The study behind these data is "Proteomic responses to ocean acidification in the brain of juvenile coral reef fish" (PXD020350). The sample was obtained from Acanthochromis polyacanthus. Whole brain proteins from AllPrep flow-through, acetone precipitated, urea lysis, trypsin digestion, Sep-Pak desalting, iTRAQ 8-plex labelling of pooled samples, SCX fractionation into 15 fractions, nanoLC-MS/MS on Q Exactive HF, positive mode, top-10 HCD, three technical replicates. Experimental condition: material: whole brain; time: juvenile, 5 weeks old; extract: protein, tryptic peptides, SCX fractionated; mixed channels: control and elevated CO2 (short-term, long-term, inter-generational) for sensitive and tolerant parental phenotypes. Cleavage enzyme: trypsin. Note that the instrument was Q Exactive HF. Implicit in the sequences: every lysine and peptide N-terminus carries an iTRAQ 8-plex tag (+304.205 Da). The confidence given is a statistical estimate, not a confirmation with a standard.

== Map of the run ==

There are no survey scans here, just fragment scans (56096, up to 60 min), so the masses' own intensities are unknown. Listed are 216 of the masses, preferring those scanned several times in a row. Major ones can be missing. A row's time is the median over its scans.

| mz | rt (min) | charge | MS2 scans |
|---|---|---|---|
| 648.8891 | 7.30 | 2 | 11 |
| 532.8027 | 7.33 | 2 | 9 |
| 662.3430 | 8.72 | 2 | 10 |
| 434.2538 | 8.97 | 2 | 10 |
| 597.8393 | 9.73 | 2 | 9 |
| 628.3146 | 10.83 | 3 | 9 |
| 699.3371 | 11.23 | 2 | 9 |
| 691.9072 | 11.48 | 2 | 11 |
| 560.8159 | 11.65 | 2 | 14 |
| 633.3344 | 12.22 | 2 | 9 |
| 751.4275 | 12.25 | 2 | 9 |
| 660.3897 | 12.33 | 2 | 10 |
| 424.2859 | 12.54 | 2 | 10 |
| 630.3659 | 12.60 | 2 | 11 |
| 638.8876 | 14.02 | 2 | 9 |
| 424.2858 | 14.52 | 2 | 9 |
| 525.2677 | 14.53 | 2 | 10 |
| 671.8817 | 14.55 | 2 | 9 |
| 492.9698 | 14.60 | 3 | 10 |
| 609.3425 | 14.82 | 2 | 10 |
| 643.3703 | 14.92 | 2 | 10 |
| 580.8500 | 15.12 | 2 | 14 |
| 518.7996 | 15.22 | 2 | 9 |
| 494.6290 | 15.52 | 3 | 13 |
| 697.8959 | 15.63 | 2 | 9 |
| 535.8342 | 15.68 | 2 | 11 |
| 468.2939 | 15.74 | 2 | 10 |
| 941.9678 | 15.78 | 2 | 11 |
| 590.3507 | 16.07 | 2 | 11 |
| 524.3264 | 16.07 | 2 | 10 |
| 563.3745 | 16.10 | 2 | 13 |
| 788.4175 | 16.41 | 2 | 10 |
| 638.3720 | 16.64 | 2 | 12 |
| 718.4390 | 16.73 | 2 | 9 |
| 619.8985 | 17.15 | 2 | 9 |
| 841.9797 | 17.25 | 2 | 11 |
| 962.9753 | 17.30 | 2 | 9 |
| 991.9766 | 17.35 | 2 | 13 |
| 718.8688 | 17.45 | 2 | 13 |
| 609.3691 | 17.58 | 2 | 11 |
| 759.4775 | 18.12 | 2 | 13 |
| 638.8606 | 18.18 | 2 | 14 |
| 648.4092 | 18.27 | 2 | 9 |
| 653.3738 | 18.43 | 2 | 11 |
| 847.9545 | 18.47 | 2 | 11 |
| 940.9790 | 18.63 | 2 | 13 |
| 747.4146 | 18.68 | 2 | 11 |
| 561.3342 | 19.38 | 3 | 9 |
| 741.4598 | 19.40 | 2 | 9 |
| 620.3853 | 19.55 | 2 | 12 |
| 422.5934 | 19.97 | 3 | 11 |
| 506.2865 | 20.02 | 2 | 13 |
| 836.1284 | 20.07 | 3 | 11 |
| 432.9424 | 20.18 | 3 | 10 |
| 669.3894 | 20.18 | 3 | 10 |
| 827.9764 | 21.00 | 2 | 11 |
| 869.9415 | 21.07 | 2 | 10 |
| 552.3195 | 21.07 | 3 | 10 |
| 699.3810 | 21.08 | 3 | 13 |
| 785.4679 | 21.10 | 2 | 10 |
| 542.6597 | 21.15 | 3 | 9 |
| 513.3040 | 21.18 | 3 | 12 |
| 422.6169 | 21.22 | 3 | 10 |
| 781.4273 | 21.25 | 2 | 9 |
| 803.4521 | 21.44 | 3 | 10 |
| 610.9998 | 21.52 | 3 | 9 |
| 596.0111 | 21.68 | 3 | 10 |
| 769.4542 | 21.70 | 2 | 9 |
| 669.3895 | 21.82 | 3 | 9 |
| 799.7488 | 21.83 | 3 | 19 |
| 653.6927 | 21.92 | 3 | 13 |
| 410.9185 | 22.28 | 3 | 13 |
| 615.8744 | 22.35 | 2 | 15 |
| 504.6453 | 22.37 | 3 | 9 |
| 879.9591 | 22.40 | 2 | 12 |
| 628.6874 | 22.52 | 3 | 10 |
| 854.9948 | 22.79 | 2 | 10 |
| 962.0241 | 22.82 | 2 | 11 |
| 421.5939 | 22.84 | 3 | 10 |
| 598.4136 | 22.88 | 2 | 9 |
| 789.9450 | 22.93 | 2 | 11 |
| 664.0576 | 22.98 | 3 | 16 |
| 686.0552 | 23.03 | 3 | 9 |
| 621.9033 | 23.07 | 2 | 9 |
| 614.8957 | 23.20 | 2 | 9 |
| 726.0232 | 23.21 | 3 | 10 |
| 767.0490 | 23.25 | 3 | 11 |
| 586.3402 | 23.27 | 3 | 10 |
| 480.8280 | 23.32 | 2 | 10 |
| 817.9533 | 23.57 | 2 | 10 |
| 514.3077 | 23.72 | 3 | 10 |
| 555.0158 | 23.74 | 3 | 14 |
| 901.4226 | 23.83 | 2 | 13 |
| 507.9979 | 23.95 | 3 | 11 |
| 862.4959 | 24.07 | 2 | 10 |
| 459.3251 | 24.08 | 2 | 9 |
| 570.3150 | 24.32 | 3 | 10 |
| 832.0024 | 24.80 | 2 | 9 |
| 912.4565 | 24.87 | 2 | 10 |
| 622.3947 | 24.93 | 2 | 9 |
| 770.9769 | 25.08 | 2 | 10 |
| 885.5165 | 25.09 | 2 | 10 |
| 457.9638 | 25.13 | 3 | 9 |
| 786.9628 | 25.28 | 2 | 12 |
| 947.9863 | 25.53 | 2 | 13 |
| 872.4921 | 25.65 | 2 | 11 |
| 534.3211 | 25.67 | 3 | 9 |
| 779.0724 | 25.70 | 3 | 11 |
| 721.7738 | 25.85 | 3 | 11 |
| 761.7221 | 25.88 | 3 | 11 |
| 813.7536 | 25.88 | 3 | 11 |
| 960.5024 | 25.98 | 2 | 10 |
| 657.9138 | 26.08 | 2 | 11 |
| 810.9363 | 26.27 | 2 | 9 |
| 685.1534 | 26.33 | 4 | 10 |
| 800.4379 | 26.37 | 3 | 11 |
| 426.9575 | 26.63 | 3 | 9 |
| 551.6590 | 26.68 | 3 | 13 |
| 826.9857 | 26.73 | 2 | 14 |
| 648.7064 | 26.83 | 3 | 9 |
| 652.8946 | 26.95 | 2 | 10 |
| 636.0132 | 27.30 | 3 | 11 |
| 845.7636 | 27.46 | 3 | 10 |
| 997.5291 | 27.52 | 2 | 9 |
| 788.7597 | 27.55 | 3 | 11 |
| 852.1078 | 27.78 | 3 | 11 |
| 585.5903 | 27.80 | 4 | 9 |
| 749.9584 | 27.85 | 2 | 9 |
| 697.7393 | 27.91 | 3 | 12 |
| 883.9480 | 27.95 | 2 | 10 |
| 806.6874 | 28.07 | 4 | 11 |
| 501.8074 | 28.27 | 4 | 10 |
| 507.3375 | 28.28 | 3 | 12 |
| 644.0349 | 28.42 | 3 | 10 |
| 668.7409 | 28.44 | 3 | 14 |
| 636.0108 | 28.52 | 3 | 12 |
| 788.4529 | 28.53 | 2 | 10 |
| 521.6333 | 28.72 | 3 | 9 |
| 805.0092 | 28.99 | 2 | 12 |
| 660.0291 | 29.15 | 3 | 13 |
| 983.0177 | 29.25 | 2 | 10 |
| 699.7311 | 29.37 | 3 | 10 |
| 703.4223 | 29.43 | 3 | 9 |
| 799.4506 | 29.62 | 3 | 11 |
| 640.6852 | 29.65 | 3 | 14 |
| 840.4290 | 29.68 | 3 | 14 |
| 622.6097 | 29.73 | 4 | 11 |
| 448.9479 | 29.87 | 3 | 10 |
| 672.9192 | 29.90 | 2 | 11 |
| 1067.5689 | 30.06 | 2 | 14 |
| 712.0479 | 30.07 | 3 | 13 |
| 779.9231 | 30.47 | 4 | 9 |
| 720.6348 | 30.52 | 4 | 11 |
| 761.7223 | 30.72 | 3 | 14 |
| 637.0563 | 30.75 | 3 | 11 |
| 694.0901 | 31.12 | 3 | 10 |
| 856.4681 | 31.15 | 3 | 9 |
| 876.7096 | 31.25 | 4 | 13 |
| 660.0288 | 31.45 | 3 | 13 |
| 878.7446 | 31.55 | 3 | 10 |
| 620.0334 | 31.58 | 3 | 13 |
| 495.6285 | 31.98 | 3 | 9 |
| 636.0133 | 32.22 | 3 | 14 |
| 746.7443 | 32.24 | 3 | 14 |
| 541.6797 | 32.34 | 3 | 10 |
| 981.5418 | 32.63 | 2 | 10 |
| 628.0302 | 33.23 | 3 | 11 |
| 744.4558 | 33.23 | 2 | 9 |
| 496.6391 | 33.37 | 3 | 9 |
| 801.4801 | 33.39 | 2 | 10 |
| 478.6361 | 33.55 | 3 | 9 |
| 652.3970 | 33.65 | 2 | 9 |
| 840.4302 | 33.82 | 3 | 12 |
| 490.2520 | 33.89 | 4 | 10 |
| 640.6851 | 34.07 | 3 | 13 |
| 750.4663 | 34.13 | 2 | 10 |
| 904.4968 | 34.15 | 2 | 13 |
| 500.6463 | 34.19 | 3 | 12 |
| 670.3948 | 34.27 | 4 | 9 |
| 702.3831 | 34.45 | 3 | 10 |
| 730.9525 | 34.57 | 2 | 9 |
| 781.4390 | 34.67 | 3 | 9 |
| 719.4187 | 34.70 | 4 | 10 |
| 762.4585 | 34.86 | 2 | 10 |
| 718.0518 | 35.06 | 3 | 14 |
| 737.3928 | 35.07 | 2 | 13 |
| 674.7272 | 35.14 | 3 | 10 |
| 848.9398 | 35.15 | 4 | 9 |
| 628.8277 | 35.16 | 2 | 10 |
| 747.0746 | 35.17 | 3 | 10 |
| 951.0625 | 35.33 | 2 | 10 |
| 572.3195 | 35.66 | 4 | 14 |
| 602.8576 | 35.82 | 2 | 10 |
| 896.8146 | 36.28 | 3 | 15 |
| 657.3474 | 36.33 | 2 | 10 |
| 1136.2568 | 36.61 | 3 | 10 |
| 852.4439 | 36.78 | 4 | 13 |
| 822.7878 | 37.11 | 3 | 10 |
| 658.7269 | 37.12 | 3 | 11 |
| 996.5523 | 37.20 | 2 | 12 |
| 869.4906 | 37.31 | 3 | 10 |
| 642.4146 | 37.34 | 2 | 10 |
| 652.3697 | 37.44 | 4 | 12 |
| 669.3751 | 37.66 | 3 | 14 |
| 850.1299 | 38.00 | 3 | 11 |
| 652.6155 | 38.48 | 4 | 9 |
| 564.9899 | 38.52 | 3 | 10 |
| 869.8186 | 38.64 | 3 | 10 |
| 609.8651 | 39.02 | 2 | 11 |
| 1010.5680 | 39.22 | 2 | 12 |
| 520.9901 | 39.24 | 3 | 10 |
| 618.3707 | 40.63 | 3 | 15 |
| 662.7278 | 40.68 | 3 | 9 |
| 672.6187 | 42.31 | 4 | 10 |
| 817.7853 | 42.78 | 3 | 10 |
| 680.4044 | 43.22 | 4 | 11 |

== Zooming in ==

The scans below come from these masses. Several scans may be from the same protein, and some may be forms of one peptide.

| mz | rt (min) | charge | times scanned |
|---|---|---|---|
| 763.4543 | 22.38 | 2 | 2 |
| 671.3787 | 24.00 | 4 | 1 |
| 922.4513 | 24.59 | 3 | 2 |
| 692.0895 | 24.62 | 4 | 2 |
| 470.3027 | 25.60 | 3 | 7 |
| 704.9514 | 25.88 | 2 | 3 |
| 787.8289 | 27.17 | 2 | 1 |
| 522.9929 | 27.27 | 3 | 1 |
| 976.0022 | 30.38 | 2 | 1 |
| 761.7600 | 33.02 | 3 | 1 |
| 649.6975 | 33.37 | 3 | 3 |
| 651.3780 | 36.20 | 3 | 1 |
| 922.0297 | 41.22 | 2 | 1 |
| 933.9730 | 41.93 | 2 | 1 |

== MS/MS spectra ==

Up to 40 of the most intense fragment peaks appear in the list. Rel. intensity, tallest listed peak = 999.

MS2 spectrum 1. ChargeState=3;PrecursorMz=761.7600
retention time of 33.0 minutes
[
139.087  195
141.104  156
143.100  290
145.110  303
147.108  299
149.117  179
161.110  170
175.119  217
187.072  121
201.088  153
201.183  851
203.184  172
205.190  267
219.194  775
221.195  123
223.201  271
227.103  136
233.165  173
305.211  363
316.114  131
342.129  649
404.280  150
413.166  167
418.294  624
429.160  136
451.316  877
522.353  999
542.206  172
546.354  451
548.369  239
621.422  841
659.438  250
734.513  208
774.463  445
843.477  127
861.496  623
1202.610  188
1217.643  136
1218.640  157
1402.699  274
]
Candidate peptides:
1. LQLDSPEDAEFIVAK | 0.99
Protein: 26S proteasome non-ATPase regulatory subunit 3 (A0A3Q1G142)
What each peak is:
  187.07 DA internal
  201.09 AE internal
  227.10 PE internal
  305.21 whole tag
  316.11 EDA internal
  342.13 PED internal
  413.17 PEDA internal
  418.29 b1
  429.16 DSPE internal
  451.32 y1
  522.35 y2
  542.21 PEDAE internal
  546.35 b2
  621.42 y3
  659.44 b3
  734.51 y4
  774.46 b4
  843.48 b5-H2O
  861.50 b5
  1202.61 b8
  1402.70 b10

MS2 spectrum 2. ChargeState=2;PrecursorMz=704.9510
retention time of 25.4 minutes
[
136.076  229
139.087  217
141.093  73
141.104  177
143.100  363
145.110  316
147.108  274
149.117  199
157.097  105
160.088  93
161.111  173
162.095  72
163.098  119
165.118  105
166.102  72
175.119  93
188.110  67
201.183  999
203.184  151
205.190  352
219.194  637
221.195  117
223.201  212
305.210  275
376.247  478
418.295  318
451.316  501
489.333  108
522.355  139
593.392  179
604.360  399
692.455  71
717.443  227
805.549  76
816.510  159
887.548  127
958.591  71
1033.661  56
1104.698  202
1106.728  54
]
Candidate peptides:
1. ALDLVAAK | 0.99
Protein: 26S proteasome non-ATPase regulatory subunit 3 (A0A3Q1G142)
What each peak is:
  305.21 whole tag
  376.25 b1
  451.32 y1
  489.33 b2
  522.36 y2
  593.39 y3
  604.36 b3
  692.46 y4
  717.44 b4
  805.55 y5
  816.51 b5
  887.55 b6
  958.59 b7
  1033.66 y7

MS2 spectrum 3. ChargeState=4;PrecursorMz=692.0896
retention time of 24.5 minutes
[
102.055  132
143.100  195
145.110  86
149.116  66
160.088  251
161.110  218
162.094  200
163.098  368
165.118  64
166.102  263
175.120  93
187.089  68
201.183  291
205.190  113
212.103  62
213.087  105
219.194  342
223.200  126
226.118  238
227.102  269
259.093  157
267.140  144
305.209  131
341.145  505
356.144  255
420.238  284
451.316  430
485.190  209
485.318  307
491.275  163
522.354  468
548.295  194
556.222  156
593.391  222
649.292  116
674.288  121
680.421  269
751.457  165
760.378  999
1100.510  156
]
Candidate peptides:
1. DAGPDPQDVEMPEEEAASAAK | 0.99
Protein: 26S proteasome non-ATPase regulatory subunit 3 (A0A3Q1G142)
What each peak is:
  102.06 imm E
  226.12 AGP internal
  305.21 whole tag
  341.15 DPQ internal
  356.14 PEE internal
  420.24 b1
  451.32 y1
  491.28 b2
  522.35 y2
  548.30 b3
  556.22 PEEEA internal
  593.39 y3
  680.42 y4
  751.46 y5
  760.38 b5
  1100.51 b8

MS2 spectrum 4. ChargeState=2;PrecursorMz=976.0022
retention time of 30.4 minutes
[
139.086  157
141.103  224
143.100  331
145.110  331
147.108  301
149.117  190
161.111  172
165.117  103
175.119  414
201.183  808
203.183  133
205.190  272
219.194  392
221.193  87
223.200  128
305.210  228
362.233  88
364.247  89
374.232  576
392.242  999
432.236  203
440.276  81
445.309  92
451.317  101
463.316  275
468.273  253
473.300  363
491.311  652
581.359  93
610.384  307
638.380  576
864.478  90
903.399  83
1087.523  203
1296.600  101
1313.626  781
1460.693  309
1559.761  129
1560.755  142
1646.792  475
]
Candidate peptides:
1. SVFPELANNNEWAR | 0.99
Protein: 26S proteasome non-ATPase regulatory subunit 3 (A0A3Q1G142)
What each peak is:
  175.12 y1
  305.21 whole tag
  364.25 a1
  392.24 b1
  432.24 y3
  463.32 a2
  473.30 b2-H2O
  491.31 b2
  610.38 a3
  638.38 b3
  864.48 b5
  903.40 y7
  1087.52 y9
  1296.60 y11-NH3
  1313.63 y11
  1460.69 y12
  1559.76 y13
  1560.76 y13 isotope

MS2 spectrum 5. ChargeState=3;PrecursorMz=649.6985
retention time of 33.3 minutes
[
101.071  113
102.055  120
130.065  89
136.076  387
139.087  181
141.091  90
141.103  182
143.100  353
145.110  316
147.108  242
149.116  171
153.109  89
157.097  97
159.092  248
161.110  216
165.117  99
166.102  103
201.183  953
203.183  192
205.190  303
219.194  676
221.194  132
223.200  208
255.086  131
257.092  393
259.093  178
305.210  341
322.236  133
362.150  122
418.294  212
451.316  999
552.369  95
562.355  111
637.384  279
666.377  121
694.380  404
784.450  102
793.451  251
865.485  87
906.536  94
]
Candidate peptides:
1. FNQVLEQFGEK | 0.99
Protein: 26S proteasome non-ATPase regulatory subunit 3 (A0A3Q1G142)
What each peak is:
  101.07 imm Q
  102.06 imm E
  305.21 whole tag
  451.32 y1
  562.36 y2-H2O
  637.38 y3
  694.38 b3
  784.45 y4
  793.45 b4
  906.54 b5

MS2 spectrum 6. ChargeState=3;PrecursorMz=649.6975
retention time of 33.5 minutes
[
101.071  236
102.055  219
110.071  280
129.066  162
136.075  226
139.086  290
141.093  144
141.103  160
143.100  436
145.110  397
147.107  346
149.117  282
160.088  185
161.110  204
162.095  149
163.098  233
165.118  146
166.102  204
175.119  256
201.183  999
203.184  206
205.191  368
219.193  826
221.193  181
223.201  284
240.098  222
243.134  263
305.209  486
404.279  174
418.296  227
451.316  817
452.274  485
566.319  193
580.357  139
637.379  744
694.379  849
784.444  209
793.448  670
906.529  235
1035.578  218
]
Same precursor as scan 5 and at about the same time. Shared peaks include scan 5's b3, b4, b5, y1, y3 and y4.
Candidate peptides:
1. FNQVLEQFGEK | 0.99
Protein: 26S proteasome non-ATPase regulatory subunit 3 (A0A3Q1G142)
What each peak is:
  101.07 imm Q
  102.06 imm E
  305.21 whole tag
  451.32 y1
  452.27 b1
  566.32 b2
  580.36 y2
  637.38 y3
  694.38 b3
  784.44 y4
  793.45 b4
  906.53 b5
  1035.58 b6

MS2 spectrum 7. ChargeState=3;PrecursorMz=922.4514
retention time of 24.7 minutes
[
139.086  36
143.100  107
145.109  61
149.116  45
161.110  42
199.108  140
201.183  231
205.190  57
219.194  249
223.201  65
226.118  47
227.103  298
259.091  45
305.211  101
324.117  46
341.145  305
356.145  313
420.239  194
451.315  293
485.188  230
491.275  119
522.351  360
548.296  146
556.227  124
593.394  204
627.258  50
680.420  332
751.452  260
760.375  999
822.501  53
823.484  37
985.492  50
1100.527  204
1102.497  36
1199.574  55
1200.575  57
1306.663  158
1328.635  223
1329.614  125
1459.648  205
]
Same neutral mass as scan 3, in a different charge state and at about the same time. Recurring here: scan 3's b3, b5, b8, y1, y2, y3, y4 and y5.
Candidate peptides:
1. DAGPDPQDVEMPEEEAASAAK | 0.99
Protein: 26S proteasome non-ATPase regulatory subunit 3 (A0A3Q1G142)
What each peak is:
  199.11 PE-CO internal
  226.12 PQ internal
  227.10 PE internal
  259.09 EE internal
  305.21 whole tag
  341.15 DPQ internal
  356.15 PEE internal
  420.24 b1
  451.32 y1
  485.19 PEEE internal
  491.28 b2
  522.35 y2
  548.30 b3
  593.39 y3
  627.26 PEEEAA internal
  680.42 y4
  751.45 y5
  760.38 b5
  822.50 y6
  985.49 b7
  1100.53 b8
  1199.57 b9
  1200.58 b9 isotope
  1306.66 y10
  1328.64 b10
  1459.65 b11

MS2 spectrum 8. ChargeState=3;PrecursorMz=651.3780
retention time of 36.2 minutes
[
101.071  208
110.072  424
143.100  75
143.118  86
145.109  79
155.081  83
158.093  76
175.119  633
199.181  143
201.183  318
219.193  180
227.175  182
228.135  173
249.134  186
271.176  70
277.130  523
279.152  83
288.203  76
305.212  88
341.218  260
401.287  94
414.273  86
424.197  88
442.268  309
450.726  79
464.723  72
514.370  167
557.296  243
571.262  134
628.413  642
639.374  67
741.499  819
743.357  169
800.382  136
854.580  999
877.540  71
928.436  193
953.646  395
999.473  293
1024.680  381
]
Candidate peptides:
1. HDADGQAVLLNLLLR | 0.99
Protein: 26S proteasome non-ATPase regulatory subunit 3 (A0A3Q1G142)
What each peak is:
  101.07 imm Q
  110.07 imm H
  158.09 y1-NH3
  175.12 y1
  199.18 LL-CO internal
  227.18 LL internal
  228.14 LN internal
  271.18 y2-NH3
  279.15 b2^2
  288.20 y2
  305.21 whole tag
  341.22 LLN internal
  401.29 y3
  414.27 a1
  442.27 b1
  464.72 b6^2
  514.37 y4
  557.30 b2
  628.41 y5
  741.50 y6
  743.36 b4
  800.38 b5
  854.58 y7
  928.44 b6
  953.65 y8
  999.47 b7
  1024.68 y9

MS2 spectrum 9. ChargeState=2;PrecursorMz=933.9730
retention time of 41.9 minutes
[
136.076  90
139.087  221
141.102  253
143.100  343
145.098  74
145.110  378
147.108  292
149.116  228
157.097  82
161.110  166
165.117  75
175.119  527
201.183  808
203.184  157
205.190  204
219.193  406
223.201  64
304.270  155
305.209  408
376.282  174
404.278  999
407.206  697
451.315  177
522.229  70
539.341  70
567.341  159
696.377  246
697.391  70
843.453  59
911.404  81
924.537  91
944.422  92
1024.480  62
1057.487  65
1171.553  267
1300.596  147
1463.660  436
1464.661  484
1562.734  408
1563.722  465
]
Candidate peptides:
1. VYEFLNQFDTMR | 0.99
Protein: 26S proteasome non-ATPase regulatory subunit 3 (A0A3Q1G142)
What each peak is:
  136.08 imm Y
  175.12 y1
  376.28 a1
  404.28 b1
  407.21 y3
  522.23 y4
  539.34 a2
  567.34 b2
  696.38 b3
  843.45 b4
  911.40 y7
  1024.48 y8
  1171.55 y9
  1300.60 y10
  1463.66 y11
  1464.66 y11 isotope

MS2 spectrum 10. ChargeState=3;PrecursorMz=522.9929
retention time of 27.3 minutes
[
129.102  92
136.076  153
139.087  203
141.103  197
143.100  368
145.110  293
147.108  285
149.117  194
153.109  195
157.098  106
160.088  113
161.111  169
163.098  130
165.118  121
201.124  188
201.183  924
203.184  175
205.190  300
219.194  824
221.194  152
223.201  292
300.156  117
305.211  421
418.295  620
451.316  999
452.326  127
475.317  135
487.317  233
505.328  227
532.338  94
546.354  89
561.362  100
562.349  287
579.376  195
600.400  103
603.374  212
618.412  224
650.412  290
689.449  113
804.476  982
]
Candidate peptides:
1. ISLADIAQK | 0.99
Protein: 26S proteasome non-ATPase regulatory subunit 3 (A0A3Q1G142)
What each peak is:
  300.16 LAD internal
  305.21 whole tag
  418.30 b1
  451.32 y1
  487.32 b2-H2O
  505.33 b2
  561.36 y2-H2O
  562.35 y2-NH3
  579.38 y2
  600.40 b3-H2O
  618.41 b3
  650.41 y3
  689.45 b4
  804.48 b5

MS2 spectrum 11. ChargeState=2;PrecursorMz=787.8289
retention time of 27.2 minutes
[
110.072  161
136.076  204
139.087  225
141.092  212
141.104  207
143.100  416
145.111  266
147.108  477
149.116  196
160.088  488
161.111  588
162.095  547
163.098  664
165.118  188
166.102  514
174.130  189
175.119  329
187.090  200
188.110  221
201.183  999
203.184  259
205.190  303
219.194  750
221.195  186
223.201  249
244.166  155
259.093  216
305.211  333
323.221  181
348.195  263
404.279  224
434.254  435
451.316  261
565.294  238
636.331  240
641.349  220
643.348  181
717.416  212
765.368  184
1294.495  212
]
Candidate peptides:
1. EMAEDDDDSFP | 0.90
Protein: 26S proteasome non-ATPase regulatory subunit 3 (A0A3Q1G142)
What each peak is:
  305.21 whole tag
  434.25 b1
  565.29 b2
  636.33 b3
  765.37 b4
  1294.50 b9-H2O

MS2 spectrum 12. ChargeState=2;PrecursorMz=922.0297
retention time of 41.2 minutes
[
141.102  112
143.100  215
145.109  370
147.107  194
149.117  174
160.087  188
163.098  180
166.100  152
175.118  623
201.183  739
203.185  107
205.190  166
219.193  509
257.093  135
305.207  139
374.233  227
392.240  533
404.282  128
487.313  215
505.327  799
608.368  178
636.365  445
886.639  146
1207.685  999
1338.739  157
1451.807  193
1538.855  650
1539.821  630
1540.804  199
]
Candidate peptides:
1. SLMPYFLLTQAVR | 0.60
Protein: 26S proteasome non-ATPase regulatory subunit 3 (A0A3Q1G142), if the peptide is right
What each peak is:
  175.12 y1
  392.24 b1
  487.31 b2-H2O
  505.33 b2
  608.37 a3
  636.37 b3
  1207.69 y10
  1338.74 y11
  1451.81 y12

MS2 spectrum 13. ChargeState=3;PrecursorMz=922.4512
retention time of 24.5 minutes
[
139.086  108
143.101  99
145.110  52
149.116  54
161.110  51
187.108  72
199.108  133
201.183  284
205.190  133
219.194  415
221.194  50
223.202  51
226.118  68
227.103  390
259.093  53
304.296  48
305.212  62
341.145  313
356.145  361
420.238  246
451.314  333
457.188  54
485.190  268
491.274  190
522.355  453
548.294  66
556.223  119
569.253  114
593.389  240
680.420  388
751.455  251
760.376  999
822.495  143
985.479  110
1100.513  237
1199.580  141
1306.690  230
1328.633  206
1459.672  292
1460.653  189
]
The same precursor as scan 7 and at about the same time. Recurring here: that scan's b11, y1, y2, y3, y4, y5, y6 and y10.
Candidate peptides:
1. DAGPDPQDVEMPEEEAASAAK | 0.99
Protein: 26S proteasome non-ATPase regulatory subunit 3 (A0A3Q1G142)
What each peak is:
  199.11 PE-CO internal
  226.12 PQ internal
  227.10 PE internal
  259.09 EE internal
  305.21 whole tag
  341.15 DPQ internal
  356.15 PEE internal
  420.24 b1
  451.31 y1
  485.19 PEEE internal
  491.27 b2
  522.36 y2
  548.29 b3
  556.22 PEEEA internal
  569.25 PQDVE internal
  593.39 y3
  680.42 y4
  751.46 y5
  760.38 b5
  822.50 y6
  985.48 b7
  1100.51 b8
  1199.58 b9
  1306.69 y10
  1328.63 b10
  1459.67 b11

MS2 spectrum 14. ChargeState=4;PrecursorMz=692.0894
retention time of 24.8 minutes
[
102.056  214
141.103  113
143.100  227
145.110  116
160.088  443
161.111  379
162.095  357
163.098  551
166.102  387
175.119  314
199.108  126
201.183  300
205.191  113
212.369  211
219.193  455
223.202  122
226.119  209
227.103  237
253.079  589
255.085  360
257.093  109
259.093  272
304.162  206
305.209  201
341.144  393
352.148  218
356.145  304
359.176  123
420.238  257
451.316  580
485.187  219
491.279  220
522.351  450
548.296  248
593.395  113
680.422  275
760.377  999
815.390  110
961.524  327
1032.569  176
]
Same precursor as scan 3 and at about the same time. Recurring here: that scan's b1, b2, b3, b5, y1, y2, y3 and y4.
Candidate peptides:
1. DAGPDPQDVEMPEEEAASAAK | 0.90
Protein: 26S proteasome non-ATPase regulatory subunit 3 (A0A3Q1G142)
What each peak is:
  102.06 imm E
  226.12 AGP internal
  305.21 whole tag
  341.14 DPQ internal
  356.15 PEE internal
  420.24 b1
  451.32 y1
  485.19 PEEE internal
  491.28 b2
  522.35 y2
  548.30 b3
  593.40 y3
  680.42 y4
  760.38 b5

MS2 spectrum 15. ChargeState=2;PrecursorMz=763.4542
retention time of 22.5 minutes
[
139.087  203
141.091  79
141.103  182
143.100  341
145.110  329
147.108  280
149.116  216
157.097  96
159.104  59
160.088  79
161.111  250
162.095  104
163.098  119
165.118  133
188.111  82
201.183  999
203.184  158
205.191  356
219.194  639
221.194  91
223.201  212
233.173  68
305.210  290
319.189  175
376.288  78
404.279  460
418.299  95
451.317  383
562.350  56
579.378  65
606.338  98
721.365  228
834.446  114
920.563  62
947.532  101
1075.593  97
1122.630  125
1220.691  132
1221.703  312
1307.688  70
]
Candidate peptides:
1. VSDDLLQK | 0.99
Protein: 26S proteasome non-ATPase regulatory subunit 3 (A0A3Q1G142)
What each peak is:
  305.21 whole tag
  376.29 a1
  404.28 b1
  451.32 y1
  562.35 y2-NH3
  579.38 y2
  606.34 b3
  721.37 b4
  834.45 b5
  920.56 y5
  947.53 b6
  1075.59 b7
  1122.63 y7

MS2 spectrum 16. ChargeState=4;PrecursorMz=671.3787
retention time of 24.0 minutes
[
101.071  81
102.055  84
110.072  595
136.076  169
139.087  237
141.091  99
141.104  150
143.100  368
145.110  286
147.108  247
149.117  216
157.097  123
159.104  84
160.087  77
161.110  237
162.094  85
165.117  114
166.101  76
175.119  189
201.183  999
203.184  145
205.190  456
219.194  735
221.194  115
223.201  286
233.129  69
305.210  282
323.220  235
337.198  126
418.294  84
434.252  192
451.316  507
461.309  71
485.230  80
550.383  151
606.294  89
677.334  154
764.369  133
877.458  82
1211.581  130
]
Candidate peptides:
1. EQDSLTLDDIKEHVK | 0.90
Protein: 26S proteasome non-ATPase regulatory subunit 3 (A0A3Q1G142)
What each peak is:
  101.07 imm Q
  102.06 imm E
  110.07 imm H
  305.21 whole tag
  434.25 b1
  451.32 y1
  550.38 y2
  677.33 b3
  764.37 b4
  877.46 b5

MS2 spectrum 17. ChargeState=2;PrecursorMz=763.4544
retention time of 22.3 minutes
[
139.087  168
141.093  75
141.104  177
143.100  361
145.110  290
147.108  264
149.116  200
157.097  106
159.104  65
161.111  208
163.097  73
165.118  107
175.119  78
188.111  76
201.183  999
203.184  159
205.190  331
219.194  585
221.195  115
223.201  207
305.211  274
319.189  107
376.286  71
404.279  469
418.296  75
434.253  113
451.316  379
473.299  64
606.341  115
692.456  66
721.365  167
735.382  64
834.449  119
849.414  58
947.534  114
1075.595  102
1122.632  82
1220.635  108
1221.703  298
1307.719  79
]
Same precursor as scan 15 and at about the same time. Shared peaks include scan 15's b1, b3, b4, b5, b6, b7, y1 and y7.
Candidate peptides:
1. VSDDLLQK | 0.99
Protein: 26S proteasome non-ATPase regulatory subunit 3 (A0A3Q1G142)
What each peak is:
  305.21 whole tag
  376.29 a1
  404.28 b1
  451.32 y1
  473.30 b2-H2O
  606.34 b3
  692.46 y3
  721.37 b4
  834.45 b5
  947.53 b6
  1075.60 b7
  1122.63 y7

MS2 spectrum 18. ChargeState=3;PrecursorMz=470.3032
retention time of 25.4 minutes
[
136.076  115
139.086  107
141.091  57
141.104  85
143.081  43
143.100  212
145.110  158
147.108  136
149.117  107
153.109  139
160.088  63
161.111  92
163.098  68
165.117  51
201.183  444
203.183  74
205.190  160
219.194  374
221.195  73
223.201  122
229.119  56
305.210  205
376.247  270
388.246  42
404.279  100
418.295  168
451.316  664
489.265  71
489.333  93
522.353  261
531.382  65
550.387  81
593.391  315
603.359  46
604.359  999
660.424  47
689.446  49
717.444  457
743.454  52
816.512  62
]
Same neutral mass as scan 2, in a different charge state and at about the same time. The peaks in common include that scan's b1, b2, b3, b4, b5, y1, y2 and y3.
Candidate peptides:
1. ALDLVAAK | 0.99
Protein: 26S proteasome non-ATPase regulatory subunit 3 (A0A3Q1G142)
What each peak is:
  143.08 AA internal
  229.12 LD internal
  305.21 whole tag
  376.25 b1
  451.32 y1
  489.33 b2
  522.35 y2
  593.39 y3
  604.36 b3
  689.45 a4
  717.44 b4
  816.51 b5

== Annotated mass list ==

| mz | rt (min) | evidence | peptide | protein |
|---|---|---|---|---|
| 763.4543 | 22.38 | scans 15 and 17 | VSDDLLQK | 26S proteasome non-ATPase regulatory subunit 3 (A0A3Q1G142) |
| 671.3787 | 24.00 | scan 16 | EQDSLTLDDIKEHVK | 26S proteasome non-ATPase regulatory subunit 3 (A0A3Q1G142) |
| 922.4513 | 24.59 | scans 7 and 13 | DAGPDPQDVEMPEEEAASAAK | 26S proteasome non-ATPase regulatory subunit 3 (A0A3Q1G142) |
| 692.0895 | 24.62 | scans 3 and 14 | DAGPDPQDVEMPEEEAASAAK | 26S proteasome non-ATPase regulatory subunit 3 (A0A3Q1G142) |
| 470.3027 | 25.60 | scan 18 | ALDLVAAK | 26S proteasome non-ATPase regulatory subunit 3 (A0A3Q1G142) |
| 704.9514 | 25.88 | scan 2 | ALDLVAAK | 26S proteasome non-ATPase regulatory subunit 3 (A0A3Q1G142) |
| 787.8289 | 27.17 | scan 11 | EMAEDDDDSFP | 26S proteasome non-ATPase regulatory subunit 3 (A0A3Q1G142) |
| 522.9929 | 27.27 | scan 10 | ISLADIAQK | 26S proteasome non-ATPase regulatory subunit 3 (A0A3Q1G142) |
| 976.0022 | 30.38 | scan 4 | SVFPELANNNEWAR | 26S proteasome non-ATPase regulatory subunit 3 (A0A3Q1G142) |
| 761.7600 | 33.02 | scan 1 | LQLDSPEDAEFIVAK | 26S proteasome non-ATPase regulatory subunit 3 (A0A3Q1G142) |
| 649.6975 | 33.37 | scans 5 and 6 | FNQVLEQFGEK | 26S proteasome non-ATPase regulatory subunit 3 (A0A3Q1G142) |
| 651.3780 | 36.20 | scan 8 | HDADGQAVLLNLLLR | 26S proteasome non-ATPase regulatory subunit 3 (A0A3Q1G142) |
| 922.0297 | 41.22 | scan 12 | SLMPYFLLTQAVR (uncertain) | 26S proteasome non-ATPase regulatory subunit 3 (A0A3Q1G142), if the peptide is right |
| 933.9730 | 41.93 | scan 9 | VYEFLNQFDTMR | 26S proteasome non-ATPase regulatory subunit 3 (A0A3Q1G142) |

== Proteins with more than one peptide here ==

- Scans 1, 2, 3, 4, 5, 6, 7, 8, 9, 10, 11, 13, 14, 15, 16, 17 and 18: 11 peptides of 26S proteasome non-ATPase regulatory subunit 3 (A0A3Q1G142). These scans cover residues 25-45, 49-63, 171-178, 186-193, 201-212, 226-240, 258-271, 359-369, 401-424 and 508-518 of its 518 residues. Scan 12 may belong here too.